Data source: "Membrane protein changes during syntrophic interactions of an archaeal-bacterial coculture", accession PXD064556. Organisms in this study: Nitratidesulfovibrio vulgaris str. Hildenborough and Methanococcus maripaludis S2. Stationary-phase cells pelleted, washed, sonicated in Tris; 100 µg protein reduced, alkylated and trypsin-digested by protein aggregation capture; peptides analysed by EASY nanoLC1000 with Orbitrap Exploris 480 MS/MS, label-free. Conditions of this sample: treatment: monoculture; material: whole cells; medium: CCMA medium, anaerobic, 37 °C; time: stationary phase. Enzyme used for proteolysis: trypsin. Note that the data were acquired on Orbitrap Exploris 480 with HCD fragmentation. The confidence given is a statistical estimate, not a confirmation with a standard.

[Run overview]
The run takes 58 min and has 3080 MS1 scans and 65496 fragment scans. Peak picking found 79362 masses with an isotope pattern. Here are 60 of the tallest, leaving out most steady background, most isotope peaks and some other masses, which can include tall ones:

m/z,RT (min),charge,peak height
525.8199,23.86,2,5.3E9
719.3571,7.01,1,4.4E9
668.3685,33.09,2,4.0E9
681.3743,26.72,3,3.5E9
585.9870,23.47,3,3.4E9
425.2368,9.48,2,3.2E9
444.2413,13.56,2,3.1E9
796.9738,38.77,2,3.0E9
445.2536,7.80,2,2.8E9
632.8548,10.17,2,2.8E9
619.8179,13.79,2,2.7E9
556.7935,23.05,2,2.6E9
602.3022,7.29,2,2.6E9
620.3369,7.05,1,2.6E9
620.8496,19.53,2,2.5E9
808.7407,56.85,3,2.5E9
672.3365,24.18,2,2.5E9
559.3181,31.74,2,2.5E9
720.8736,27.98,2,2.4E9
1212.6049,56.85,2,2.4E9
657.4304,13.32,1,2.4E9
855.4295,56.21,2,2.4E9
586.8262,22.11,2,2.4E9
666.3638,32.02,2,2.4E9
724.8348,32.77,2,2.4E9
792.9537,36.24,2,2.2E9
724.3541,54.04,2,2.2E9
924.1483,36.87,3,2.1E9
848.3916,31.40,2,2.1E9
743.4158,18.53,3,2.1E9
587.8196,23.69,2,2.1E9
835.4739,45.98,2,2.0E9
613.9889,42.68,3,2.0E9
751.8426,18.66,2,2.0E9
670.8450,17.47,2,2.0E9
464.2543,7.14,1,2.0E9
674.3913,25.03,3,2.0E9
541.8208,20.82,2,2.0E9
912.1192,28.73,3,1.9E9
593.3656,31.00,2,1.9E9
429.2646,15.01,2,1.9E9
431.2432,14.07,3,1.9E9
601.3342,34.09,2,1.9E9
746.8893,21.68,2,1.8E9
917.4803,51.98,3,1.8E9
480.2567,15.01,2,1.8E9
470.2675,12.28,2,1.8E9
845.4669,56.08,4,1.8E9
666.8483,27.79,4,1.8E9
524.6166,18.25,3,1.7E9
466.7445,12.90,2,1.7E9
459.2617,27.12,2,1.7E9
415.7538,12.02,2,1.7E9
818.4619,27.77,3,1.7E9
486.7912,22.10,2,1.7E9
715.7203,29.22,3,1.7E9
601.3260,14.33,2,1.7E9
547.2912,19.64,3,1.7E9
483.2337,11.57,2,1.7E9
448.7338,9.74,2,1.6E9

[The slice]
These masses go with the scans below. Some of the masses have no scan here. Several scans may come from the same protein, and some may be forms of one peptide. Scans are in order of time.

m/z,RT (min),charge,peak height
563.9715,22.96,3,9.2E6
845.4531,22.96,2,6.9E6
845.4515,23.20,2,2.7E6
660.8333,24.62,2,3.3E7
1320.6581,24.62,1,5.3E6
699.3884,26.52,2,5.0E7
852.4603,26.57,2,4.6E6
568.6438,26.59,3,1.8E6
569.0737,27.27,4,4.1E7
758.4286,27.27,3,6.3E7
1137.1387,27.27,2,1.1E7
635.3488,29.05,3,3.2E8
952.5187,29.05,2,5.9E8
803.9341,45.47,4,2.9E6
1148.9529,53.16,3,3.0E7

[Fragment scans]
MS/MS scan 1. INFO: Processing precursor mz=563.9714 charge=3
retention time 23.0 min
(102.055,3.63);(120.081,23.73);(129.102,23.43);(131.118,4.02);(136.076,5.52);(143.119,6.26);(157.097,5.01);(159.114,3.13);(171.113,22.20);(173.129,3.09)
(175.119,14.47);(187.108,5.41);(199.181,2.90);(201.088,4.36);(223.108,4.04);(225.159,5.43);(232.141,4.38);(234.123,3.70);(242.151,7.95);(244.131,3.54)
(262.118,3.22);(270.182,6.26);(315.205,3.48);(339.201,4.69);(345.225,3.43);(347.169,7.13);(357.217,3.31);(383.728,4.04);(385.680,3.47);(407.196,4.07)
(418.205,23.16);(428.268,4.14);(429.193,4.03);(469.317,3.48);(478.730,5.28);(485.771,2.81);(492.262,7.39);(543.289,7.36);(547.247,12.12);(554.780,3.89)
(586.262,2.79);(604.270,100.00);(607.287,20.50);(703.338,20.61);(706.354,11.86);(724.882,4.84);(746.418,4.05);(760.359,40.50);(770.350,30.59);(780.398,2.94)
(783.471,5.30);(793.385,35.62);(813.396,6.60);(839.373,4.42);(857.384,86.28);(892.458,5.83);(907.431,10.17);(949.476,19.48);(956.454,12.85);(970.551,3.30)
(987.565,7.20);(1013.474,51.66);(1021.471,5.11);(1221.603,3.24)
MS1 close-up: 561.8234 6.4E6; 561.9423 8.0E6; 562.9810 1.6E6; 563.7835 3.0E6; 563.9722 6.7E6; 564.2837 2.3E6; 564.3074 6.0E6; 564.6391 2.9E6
Annotated peaks:
ion	m/z
y1 +R	175.119
y3 +GD	347.169
y4 +A	418.205
y5 +E	547.247
y6 +G	604.270
y7 +V	703.338
y8 +G	760.359
y9 +F	907.431
y10 +N	1021.471
y14^2	724.882
b2 +IQ	242.151
b4 +KV	469.317
b7 +TVN	783.471
b9 +FG	987.565
y6-H2O	586.262
y15-NH3^2	780.398
b7-NH3^2	383.728
b9-NH3^2	485.771
imm E	102.055
imm F	120.081
Best candidate: IQKVTVNFGVGEAGDR, probability 99%
Looks chimeric with: IGVSYDM[Oxidation]LGR (2+, m/z 563.78): b2 171.113, y2 232.141, b3 270.182, y3 345.225, b4 357.217, y4 492.262, y5 607.287, y6 770.350, y7 857.384, y8 956.454, y9 1013.474

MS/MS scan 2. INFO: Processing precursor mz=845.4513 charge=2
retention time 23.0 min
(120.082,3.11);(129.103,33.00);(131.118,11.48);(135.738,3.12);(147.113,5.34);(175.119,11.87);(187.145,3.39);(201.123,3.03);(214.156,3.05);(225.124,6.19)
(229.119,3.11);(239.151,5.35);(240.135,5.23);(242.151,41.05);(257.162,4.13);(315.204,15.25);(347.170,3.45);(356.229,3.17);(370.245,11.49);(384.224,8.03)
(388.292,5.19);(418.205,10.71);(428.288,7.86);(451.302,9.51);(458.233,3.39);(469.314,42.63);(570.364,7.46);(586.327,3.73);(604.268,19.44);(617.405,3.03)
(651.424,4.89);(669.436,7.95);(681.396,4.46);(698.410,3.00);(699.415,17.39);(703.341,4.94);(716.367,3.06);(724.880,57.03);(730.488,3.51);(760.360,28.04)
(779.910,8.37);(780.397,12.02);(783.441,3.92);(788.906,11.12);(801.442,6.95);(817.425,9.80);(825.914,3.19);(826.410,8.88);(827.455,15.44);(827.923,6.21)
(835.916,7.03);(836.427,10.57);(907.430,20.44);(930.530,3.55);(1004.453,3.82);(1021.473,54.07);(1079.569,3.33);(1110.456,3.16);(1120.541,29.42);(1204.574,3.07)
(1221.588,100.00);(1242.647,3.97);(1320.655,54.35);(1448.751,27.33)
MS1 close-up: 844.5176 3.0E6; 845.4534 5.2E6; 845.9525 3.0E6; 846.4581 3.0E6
Same neutral mass as scan 1, in a different charge state and at about the same time. Recurring here: that scan's y3, y4, y6, y7, y8, y9, y10 and y14^2.
Annotated peaks:
ion	m/z
y1 +R	175.119
y3 +GD	347.170
y4 +A	418.205
y6 +GE	604.268
y7 +V	703.341
y8 +G	760.360
y9 +F	907.430
y10 +N	1021.473
y11 +V	1120.541
y12 +T	1221.588
y13 +V	1320.655
y14 +K	1448.751
y14^2	724.880
y15^2 +Q	788.906
b2 +IQ	242.151
b3 +K	370.245
b4 +V	469.314
b5 +T	570.364
b6 +V	669.436
y10-NH3	1004.453
y14-NH3^2	716.367
y15-H2O^2	779.910
y15-NH3^2	780.397
b2-NH3	225.124
b4-H2O	451.302
b6-H2O	651.424
a2	214.156
internal VT	201.123
internal QK	257.162
internal QKV	356.229
internal KVTV	428.288
imm F	120.082
Best candidate: IQKVTVNFGVGEAGDR, probability 99%

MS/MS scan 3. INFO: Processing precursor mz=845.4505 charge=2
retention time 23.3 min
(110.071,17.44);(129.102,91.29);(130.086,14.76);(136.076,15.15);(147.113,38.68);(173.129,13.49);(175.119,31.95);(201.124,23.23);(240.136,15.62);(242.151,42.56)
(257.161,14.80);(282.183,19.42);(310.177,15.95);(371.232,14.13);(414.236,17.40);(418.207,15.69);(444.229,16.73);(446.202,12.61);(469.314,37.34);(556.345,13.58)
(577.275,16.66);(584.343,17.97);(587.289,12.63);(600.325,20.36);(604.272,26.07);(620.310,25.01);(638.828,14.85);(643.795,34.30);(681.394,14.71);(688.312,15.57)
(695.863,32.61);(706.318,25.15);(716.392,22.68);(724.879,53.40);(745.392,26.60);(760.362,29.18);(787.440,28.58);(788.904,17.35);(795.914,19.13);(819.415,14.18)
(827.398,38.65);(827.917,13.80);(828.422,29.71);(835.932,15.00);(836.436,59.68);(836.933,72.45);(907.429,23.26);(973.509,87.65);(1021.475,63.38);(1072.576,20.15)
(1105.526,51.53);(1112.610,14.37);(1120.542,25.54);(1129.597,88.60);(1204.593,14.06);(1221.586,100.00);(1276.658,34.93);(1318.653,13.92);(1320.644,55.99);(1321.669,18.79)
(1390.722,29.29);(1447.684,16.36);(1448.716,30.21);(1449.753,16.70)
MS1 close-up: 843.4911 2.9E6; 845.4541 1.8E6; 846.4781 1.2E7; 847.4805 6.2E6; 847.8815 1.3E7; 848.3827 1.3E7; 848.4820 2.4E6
Same precursor as scan 2 and at about the same time. Shared peaks include scan 2's y8, y9, y10, y11, y12, y13, y14^2 and y15^2.
Annotated peaks:
ion	m/z
y1 +R	175.119
y4 +AGD	418.207
y6 +GE	604.272
y8 +GV	760.362
y9 +F	907.429
y10 +N	1021.475
y11 +V	1120.542
y12 +T	1221.586
y13 +V	1320.644
y14^2 +K	724.879
y15^2 +Q	788.904
b2 +IQ	242.151
b4 +KV	469.314
p-H2O^2	836.436
p-NH3^2	836.933
internal VTVN	414.236
Best candidate: IQKVTVNFGVGEAGDR, probability 99%

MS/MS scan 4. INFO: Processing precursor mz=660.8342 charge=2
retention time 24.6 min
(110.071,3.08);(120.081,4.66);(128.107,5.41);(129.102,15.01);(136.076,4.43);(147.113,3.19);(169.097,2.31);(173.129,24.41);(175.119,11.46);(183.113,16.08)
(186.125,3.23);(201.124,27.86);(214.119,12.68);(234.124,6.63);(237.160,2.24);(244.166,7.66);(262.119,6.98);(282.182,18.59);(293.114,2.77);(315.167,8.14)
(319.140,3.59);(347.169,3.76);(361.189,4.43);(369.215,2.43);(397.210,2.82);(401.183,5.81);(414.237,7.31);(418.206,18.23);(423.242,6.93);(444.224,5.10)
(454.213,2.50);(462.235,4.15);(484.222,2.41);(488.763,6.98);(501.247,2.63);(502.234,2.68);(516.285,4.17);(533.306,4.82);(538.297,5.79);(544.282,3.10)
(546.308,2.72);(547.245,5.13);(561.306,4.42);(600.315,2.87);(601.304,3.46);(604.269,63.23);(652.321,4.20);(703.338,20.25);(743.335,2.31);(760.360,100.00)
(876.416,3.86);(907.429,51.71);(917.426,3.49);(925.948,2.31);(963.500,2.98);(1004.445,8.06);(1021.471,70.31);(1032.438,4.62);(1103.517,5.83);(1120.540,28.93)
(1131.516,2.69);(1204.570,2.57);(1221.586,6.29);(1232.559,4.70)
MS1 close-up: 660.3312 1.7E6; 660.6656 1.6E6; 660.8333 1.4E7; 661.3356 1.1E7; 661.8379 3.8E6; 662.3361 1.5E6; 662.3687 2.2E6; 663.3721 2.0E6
Compared with scan 3, this peptide measures about 369.23 Da lighter. Shared peaks include scan 3's y1, y4, y6, y8, y9, y10, y11 and y12.
Annotated peaks:
ion	m/z
y1 +R	175.119
y3 +GD	347.169
y4 +A	418.206
y5 +E	547.245
y6 +G	604.269
y7 +V	703.338
y8 +G	760.360
y9 +F	907.429
y9^2	454.213
y10 +N	1021.471
y11 +V	1120.540
y12 +T	1221.586
b2 +VT	201.124
b4 +VN	414.237
b5 +F	561.306
y4-NH3	401.183
y8-NH3	743.335
y10-NH3	1004.445
y10-H2O^2	502.234
y11-NH3	1103.517
y12-NH3	1204.570
b2-H2O	183.113
b3-H2O	282.182
b4-NH3	397.210
b5-NH3	544.282
b6-H2O	600.315
b6-NH3	601.304
a2	173.129
a5	533.306
p-NH3^2	652.321
internal VN-CO	186.125
internal VN	214.119
internal NF-CO	234.124
internal NF	262.119
internal TVN	315.167
internal NFG	319.140
internal VNF	361.189
internal TVNF	462.235
imm F	120.081
Best candidate: VTVNFGVGEAGDR, probability 99%

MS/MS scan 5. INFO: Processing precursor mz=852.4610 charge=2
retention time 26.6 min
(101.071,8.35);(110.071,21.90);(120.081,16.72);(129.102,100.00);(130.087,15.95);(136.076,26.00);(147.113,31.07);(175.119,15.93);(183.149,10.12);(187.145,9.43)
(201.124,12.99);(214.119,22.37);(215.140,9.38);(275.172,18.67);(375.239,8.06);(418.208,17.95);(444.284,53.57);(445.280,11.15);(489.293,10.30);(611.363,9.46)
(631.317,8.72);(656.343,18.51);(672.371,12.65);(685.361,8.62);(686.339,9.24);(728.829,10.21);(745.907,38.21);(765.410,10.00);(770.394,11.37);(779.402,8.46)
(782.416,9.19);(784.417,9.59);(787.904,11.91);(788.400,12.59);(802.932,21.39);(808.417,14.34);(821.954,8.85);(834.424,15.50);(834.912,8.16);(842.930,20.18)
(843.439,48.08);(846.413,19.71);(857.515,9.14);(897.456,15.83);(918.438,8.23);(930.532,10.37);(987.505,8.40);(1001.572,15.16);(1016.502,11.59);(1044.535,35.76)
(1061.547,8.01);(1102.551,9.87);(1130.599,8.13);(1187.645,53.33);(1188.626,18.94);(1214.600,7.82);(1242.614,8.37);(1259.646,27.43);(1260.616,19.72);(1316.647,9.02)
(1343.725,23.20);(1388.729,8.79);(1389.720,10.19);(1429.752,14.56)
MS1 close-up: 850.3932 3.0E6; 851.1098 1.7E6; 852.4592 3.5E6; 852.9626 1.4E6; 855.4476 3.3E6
Annotated peaks:
ion	m/z
y1 +K	147.113
y3 +GA	275.172
y9	930.532
y10 +A	1001.572
y11 +E	1130.599
y12 +G	1187.645
y14 +GV	1343.725
y14^2	672.371
y15^2 +F	745.907
y16^2 +N	802.932
b2 +VN	214.119
b4 +FG	418.208
b13	1316.647
b14 +I	1429.752
b16^2 +GA	779.402
y1-H2O	129.102
y1-NH3	130.087
y2-NH3	201.124
b16-H2O^2	770.394
p-H2O^2	843.439
imm F	120.081
Best candidate: VNFGVGEAGDRLTIGAK, probability 99%

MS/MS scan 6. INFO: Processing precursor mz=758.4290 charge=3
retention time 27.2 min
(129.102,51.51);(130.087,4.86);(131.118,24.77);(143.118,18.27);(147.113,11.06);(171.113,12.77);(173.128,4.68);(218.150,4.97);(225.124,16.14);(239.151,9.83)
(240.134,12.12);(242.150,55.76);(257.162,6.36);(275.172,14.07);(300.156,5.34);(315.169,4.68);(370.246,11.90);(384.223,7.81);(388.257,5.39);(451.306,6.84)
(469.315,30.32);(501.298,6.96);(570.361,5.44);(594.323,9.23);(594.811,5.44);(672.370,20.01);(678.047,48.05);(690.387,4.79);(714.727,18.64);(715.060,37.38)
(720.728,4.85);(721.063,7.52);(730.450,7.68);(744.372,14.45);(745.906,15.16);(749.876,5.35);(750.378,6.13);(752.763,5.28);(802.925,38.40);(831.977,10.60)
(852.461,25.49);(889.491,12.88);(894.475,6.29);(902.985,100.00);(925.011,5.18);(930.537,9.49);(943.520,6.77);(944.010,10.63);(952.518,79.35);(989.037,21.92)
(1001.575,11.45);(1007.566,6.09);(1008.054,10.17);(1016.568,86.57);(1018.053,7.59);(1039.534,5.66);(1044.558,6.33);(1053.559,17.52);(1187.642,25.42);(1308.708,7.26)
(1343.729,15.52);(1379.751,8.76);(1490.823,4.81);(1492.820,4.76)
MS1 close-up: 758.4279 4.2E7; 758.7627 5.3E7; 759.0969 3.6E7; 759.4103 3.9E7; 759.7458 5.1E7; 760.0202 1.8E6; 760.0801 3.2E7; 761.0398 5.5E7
Relative to scan 5, the neutral mass is about 569.36 Da heavier. Recurring here: scan 5's y1, y3, y10, y12, y15^2 and y16^2.
Annotated peaks:
ion	m/z
y1 +K	147.113
y2 +A	218.150
y3 +G	275.172
y4 +I	388.257
y10	1001.575
y12 +GE	1187.642
y12^2	594.323
y15^2 +FGV	745.906
y16^2 +N	802.925
y17^2 +V	852.461
y18^2 +T	902.985
y19^2 +V	952.518
y20^2 +K	1016.568
y20^3	678.047
y21^3 +Q	720.728
b2 +IQ	242.150
b3 +K	370.246
b4 +V	469.315
b5 +T	570.361
b8 +VNF	930.537
b13	1343.729
b13^2	672.370
b18^2	943.520
y1-H2O	129.102
y1-NH3	130.087
y3-H2O	257.162
y18-NH3^2	894.475
y19-NH3^2	944.010
y20-H2O^2	1007.566
y20-NH3^2	1008.054
b2-NH3	225.124
b4-H2O	451.306
b15-NH3^2	749.876
internal IG-CO	143.118
internal IG	171.113
internal TVN	315.169
y21^3 13C	721.063
b15-NH3^2 13C	750.378
Best candidate: IQKVTVNFGVGEAGDRLTIGAK, probability 99%

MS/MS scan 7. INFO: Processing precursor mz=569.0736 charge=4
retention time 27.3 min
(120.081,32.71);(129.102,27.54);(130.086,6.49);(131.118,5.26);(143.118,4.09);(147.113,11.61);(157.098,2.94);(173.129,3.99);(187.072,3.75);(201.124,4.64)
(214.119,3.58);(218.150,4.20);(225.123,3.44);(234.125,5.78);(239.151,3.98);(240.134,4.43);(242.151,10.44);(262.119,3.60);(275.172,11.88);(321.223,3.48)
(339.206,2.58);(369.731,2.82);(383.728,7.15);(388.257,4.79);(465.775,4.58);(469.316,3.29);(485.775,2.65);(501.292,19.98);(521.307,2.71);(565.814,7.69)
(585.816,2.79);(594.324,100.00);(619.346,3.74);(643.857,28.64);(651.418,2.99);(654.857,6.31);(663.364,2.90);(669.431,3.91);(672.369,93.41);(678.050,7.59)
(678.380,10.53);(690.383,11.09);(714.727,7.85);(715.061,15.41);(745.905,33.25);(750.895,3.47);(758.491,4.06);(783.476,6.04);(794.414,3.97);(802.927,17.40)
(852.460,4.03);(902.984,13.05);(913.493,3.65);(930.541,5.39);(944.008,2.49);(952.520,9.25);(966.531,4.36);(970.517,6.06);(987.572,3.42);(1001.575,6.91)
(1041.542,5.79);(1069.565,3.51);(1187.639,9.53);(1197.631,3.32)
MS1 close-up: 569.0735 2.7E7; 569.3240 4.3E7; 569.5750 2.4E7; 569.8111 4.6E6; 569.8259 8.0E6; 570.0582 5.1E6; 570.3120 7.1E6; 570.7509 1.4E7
Same neutral mass as scan 6, in a different charge state and at about the same time. Shared peaks include scan 6's y12, y12^2, y15^2, y16^2, y17^2, y18^2, y19^2 and y20^3.
Annotated peaks:
ion	m/z
y1 +K	147.113
y2 +A	218.150
y3 +G	275.172
y4 +I	388.257
y7 +RLT	758.491
y10 +AGD	1001.575
y10^2	501.292
y11^2 +E	565.814
y12 +G	1187.639
y12^2	594.324
y13^2 +V	643.857
y15^2 +FG	745.905
y16^2 +N	802.927
y17^2 +V	852.460
y18^2 +T	902.984
y19^2 +V	952.520
y20^3 +K	678.050
b2 +IQ	242.151
b4 +KV	469.316
b6 +TV	669.431
b7 +N	783.476
b8 +F	930.541
b8^2	465.775
b9 +G	987.572
b13^2	672.369
y1-H2O	129.102
y1-NH3	130.086
y2-NH3	201.124
y12-NH3^2	585.816
y16-NH3^2	794.414
y19-NH3^2	944.008
b2-NH3	225.123
b6-H2O	651.418
b7-NH3^2	383.728
b9-NH3^2	485.775
b13-H2O^2	663.364
internal GV	157.098
internal GE	187.072
internal VN	214.119
internal NF-CO	234.125
internal NF	262.119
imm F	120.081
y20^3 13C	678.380
Best candidate: IQKVTVNFGVGEAGDRLTIGAK, probability 99%

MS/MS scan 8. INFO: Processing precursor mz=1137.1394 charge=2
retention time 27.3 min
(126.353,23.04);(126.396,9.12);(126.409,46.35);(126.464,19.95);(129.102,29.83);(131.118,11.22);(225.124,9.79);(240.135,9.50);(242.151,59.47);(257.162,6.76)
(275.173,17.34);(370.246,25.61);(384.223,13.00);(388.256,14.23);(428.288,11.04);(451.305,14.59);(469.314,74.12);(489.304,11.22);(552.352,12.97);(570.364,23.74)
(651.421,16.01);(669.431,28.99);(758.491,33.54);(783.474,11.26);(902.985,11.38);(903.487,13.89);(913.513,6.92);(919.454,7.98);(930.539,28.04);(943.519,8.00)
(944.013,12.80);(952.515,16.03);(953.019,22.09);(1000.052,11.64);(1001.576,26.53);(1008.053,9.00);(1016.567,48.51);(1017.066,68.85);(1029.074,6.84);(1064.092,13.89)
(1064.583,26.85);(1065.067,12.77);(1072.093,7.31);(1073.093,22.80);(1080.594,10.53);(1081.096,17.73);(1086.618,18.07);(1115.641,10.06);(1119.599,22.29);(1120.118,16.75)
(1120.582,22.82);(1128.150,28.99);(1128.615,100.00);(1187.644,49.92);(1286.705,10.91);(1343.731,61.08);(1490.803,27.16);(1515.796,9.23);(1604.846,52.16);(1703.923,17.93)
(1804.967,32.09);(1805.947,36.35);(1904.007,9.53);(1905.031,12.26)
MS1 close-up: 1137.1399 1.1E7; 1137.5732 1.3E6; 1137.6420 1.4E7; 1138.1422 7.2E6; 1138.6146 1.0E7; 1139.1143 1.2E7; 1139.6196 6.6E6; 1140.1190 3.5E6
The same neutral mass as scan 6, at another charge and at about the same time. The peaks in common include scan 6's b18^2, y3, y4, y10, y12, y18^2, y19^2 and y20^2.
Annotated peaks:
ion	m/z
y3 +GAK	275.173
y4 +I	388.256
y5 +T	489.304
y7 +RL	758.491
y10 +AGD	1001.576
y12 +GE	1187.644
y13 +V	1286.705
y15 +FG	1490.803
y16 +N	1604.846
y17 +V	1703.923
y18 +T	1804.967
y18^2	902.985
y19 +V	1904.007
y19^2	952.515
y20^2 +K	1016.567
y21^2 +Q	1080.594
b2 +IQ	242.151
b3 +K	370.246
b4 +V	469.314
b5 +T	570.364
b6 +V	669.431
b7 +N	783.474
b8 +F	930.539
b13	1343.731
b15 +GD	1515.796
b18^2 +RLT	943.519
b19^2 +I	1000.052
b21^2 +GA	1064.092
y1-H2O	129.102
y3-H2O	257.162
y19-NH3^2	944.013
y20-NH3^2	1008.053
y21-NH3^2	1072.093
b2-NH3	225.124
b4-H2O	451.305
b5-H2O	552.352
b6-H2O	651.421
b8-NH3	913.513
p-NH3^2	1128.615
internal KVTV	428.288
y18^2 13C	903.487
y19^2 13C	953.019
y20^2 13C	1017.066
y21^2 13C	1081.096
Best candidate: IQKVTVNFGVGEAGDRLTIGAK, probability 99%

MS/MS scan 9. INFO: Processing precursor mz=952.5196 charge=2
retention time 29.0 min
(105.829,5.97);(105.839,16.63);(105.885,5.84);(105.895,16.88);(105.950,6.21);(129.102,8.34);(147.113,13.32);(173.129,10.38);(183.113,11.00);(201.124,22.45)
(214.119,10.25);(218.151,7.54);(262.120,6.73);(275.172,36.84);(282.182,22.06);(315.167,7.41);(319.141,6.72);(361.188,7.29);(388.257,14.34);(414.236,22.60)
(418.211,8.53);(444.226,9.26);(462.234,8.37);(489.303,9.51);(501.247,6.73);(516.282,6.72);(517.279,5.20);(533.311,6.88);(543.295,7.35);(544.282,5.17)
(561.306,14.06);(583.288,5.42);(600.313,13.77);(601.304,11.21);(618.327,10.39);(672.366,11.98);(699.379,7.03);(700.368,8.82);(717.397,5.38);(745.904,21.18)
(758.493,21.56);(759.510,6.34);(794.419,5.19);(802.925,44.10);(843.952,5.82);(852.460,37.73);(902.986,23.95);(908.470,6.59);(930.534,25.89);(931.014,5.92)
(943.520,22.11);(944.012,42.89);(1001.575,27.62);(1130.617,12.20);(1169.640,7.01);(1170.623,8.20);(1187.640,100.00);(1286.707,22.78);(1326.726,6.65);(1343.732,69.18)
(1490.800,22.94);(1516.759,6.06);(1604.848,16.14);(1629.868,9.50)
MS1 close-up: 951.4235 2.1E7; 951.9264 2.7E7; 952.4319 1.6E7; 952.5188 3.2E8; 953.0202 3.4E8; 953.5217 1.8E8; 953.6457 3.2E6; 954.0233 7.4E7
Relative to scan 5, this peptide measures about 200.12 Da heavier. Shared peaks include that scan's y9, y10, y11, y12, y14, y14^2, y15^2 and y16^2. Moved by the same mass: scan 5's b2 to 414.236 (b4 here), b4 to 618.327 (b6 here), b14 to 1629.868 (b16 here).
Annotated peaks:
ion	m/z
y1 +K	147.113
y2 +A	218.151
y3 +G	275.172
y4 +I	388.257
y5 +T	489.303
y7 +RL	758.493
y9 +GD	930.534
y10 +A	1001.575
y11 +E	1130.617
y12 +G	1187.640
y13 +V	1286.707
y14 +G	1343.732
y14^2	672.366
y15 +F	1490.800
y15^2	745.904
y16 +N	1604.848
y16^2	802.925
y17^2 +V	852.460
y18^2 +T	902.986
b2 +VT	201.124
b4 +VN	414.236
b5 +F	561.306
b6 +G	618.327
b7 +V	717.397
b16	1629.868
b17^2 +G	843.952
y1-H2O	129.102
y12-H2O	1169.640
y12-NH3	1170.623
y16-NH3^2	794.419
b2-H2O	183.113
b3-H2O	282.182
b5-H2O	543.295
b5-NH3	544.282
b6-H2O	600.313
b6-NH3	601.304
b7-H2O	699.379
b7-NH3	700.368
a2	173.129
a5	533.311
p-H2O^2	943.520
p-NH3^2	944.012
internal VN	214.119
internal NF	262.120
internal TVN	315.167
internal NFG	319.141
internal VNF	361.188
internal VNFG	418.211
internal TVNF	462.234
Best candidate: VTVNFGVGEAGDRLTIGAK, probability 99%

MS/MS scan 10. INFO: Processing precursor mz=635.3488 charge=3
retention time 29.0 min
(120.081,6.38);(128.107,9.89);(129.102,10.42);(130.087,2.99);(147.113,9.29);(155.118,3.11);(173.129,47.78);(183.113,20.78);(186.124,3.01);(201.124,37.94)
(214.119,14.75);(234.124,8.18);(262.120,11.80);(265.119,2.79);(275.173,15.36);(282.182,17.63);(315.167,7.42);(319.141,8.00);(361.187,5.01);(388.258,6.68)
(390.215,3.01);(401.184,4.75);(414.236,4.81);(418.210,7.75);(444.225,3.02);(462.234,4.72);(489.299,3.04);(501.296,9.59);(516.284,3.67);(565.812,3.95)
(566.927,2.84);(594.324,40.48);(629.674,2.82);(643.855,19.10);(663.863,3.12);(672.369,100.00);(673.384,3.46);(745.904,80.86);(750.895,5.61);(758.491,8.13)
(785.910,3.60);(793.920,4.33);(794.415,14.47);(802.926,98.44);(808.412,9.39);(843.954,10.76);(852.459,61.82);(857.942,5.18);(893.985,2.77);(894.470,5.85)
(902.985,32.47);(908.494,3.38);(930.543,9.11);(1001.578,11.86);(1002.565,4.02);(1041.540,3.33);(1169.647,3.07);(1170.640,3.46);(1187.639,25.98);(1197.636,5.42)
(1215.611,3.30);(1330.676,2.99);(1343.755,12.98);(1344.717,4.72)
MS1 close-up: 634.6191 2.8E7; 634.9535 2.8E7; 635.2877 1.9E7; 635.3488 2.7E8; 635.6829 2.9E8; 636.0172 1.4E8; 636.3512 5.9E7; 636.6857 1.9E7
The same neutral mass as scan 9, at another charge and at about the same time. Shared peaks include that scan's y9, y10, y12, y14^2, y15^2, y16^2, y17^2 and y18^2.
Annotated peaks:
ion	m/z
y1 +K	147.113
y3 +GA	275.173
y4 +I	388.258
y5 +T	489.299
y7 +RL	758.491
y9 +GD	930.543
y10 +A	1001.578
y10^2	501.296
y11^2 +E	565.812
y12 +G	1187.639
y12^2	594.324
y13^2 +V	643.855
y14^2 +G	672.369
y15^2 +F	745.904
y16^2 +N	802.926
y17^2 +V	852.459
y18^2 +T	902.985
b2 +VT	201.124
b4 +VN	414.236
b17^2	843.954
y1-H2O	129.102
y1-NH3	130.087
y14-NH3^2	663.863
y16-H2O^2	793.920
y16-NH3^2	794.415
y18-H2O^2	893.985
y18-NH3^2	894.470
b2-H2O	183.113
b3-H2O	282.182
a2	173.129
p-NH3^3	629.674
internal VN-CO	186.124
internal VN	214.119
internal NF-CO	234.124
internal NF	262.120
internal TVN	315.167
internal NFG	319.141
internal VNF	361.187
internal VNFG	418.210
internal TVNF	462.234
imm F	120.081
Best candidate: VTVNFGVGEAGDRLTIGAK, probability 99%

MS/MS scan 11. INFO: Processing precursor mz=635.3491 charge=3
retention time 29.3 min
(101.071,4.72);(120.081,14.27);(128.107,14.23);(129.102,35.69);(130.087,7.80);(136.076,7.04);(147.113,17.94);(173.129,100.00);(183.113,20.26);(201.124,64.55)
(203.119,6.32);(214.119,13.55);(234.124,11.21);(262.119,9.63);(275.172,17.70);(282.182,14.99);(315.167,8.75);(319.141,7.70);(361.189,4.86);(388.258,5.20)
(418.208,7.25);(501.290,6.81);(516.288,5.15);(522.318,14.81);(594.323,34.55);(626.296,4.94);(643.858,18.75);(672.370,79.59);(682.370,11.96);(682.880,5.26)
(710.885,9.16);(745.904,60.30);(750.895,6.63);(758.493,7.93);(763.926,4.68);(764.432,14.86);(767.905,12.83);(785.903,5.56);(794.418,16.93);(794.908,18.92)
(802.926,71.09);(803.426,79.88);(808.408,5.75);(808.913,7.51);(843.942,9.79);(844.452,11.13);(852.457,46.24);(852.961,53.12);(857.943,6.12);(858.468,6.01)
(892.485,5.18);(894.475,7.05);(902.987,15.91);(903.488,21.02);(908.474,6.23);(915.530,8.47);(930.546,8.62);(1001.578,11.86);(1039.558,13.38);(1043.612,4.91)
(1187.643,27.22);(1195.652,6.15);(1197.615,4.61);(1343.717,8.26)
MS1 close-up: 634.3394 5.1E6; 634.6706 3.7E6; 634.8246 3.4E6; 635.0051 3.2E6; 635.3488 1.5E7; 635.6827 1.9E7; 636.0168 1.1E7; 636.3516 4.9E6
Same neutral mass as scan 9, at another charge and at about the same time. Shared peaks include that scan's y9, y10, y12, y14^2, y15^2, y16^2, y17^2 and y18^2.
Annotated peaks:
ion	m/z
y1 +K	147.113
y3 +GA	275.172
y4 +I	388.258
y7 +RLT	758.493
y9 +GD	930.546
y10 +A	1001.578
y10^2	501.290
y12 +GE	1187.643
y12^2	594.323
y13^2 +V	643.858
y14^2 +G	672.370
y15^2 +F	745.904
y16^2 +N	802.926
y17^2 +V	852.457
y18^2 +T	902.987
b2 +VT	201.124
b17^2	843.942
y1-H2O	129.102
y1-NH3	130.087
y16-NH3^2	794.418
y18-NH3^2	894.475
b2-H2O	183.113
b3-H2O	282.182
a2	173.129
internal VN	214.119
internal NF-CO	234.124
internal NF	262.119
internal TVN	315.167
internal NFG	319.141
internal VNF	361.189
internal VNFG	418.208
imm F	120.081
y16^2 13C	803.426
y17^2 13C	852.961
y18^2 13C	903.488
Best candidate: VTVNFGVGEAGDRLTIGAK, probability 99%

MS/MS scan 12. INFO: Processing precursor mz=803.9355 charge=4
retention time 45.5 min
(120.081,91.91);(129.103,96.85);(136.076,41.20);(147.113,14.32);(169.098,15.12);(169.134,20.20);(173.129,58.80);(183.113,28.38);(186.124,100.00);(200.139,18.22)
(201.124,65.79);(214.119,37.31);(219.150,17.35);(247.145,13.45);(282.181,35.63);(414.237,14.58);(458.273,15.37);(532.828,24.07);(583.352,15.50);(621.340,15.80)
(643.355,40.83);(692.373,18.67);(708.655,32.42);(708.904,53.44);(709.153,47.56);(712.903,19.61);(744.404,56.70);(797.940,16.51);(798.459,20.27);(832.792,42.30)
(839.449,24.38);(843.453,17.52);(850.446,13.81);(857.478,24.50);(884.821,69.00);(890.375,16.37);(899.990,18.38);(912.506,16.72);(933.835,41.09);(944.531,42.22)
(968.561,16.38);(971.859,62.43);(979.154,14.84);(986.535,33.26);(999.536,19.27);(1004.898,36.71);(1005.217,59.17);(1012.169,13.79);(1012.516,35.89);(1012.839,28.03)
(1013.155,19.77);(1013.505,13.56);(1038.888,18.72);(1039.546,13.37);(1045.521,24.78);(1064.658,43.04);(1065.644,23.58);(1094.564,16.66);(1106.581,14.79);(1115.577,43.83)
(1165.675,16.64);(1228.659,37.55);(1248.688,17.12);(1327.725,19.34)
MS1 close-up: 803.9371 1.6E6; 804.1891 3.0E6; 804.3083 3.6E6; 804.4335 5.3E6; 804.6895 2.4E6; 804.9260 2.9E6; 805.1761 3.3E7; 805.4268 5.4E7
Relative to scan 10, this peptide measures about 1308.69 Da heavier. Shared peaks include that scan's b2 and b4. Shifted by that mass, divided by the ion's charge: that scan's y12^2 to 1248.688 (y24^2 here).
Annotated peaks:
ion	m/z
y3^2 +PVR	186.124
y4 +S	458.273
y6 +GQ	643.355
y7 +T	744.404
y8 +L	857.478
y9 +E	986.535
y10 +E	1115.577
y11 +I	1228.659
y12 +V	1327.725
y24^2	1248.688
y24^3	832.792
y26^3 +GV	884.821
y27^3 +F	933.835
y28^3 +N	971.859
b2 +VT	201.124
b4 +VN	414.237
b2-H2O	183.113
b3-H2O	282.181
b11-H2O	1013.505
a2	173.129
internal AK	200.139
internal VN	214.119
imm F	120.081
Best candidate: VTVNFGVGEAGDRLTIGAKVIEELTGQSPVR, probability 90%

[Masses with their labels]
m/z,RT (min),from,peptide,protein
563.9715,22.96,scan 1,IQKVTVNFGVGEAGDR,rpl5
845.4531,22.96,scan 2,IQKVTVNFGVGEAGDR,rpl5
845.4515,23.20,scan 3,IQKVTVNFGVGEAGDR,rpl5
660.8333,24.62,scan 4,VTVNFGVGEAGDR,rpl5
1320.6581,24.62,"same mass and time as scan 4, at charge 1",VTVNFGVGEAGDR,rpl5
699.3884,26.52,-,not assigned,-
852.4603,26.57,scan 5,VNFGVGEAGDRLTIGAK,rpl5
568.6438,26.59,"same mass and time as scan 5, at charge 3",VNFGVGEAGDRLTIGAK,rpl5
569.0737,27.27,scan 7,IQKVTVNFGVGEAGDRLTIGAK,rpl5
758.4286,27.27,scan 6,IQKVTVNFGVGEAGDRLTIGAK,rpl5
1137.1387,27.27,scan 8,IQKVTVNFGVGEAGDRLTIGAK,rpl5
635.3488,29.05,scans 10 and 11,VTVNFGVGEAGDRLTIGAK,rpl5
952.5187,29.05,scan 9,VTVNFGVGEAGDRLTIGAK,rpl5
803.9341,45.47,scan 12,VTVNFGVGEAGDRLTIGAKVIEELTGQSPVR,rpl5
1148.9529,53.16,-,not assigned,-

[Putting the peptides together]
- Scans 1, 2, 3, 4, 5, 6, 7, 8, 9, 10, 11 and 12: 6 peptides of Large ribosomal subunit protein uL5 (rpl5, Q6LXE0). These scans cover residues 17-50 of its 181 residues.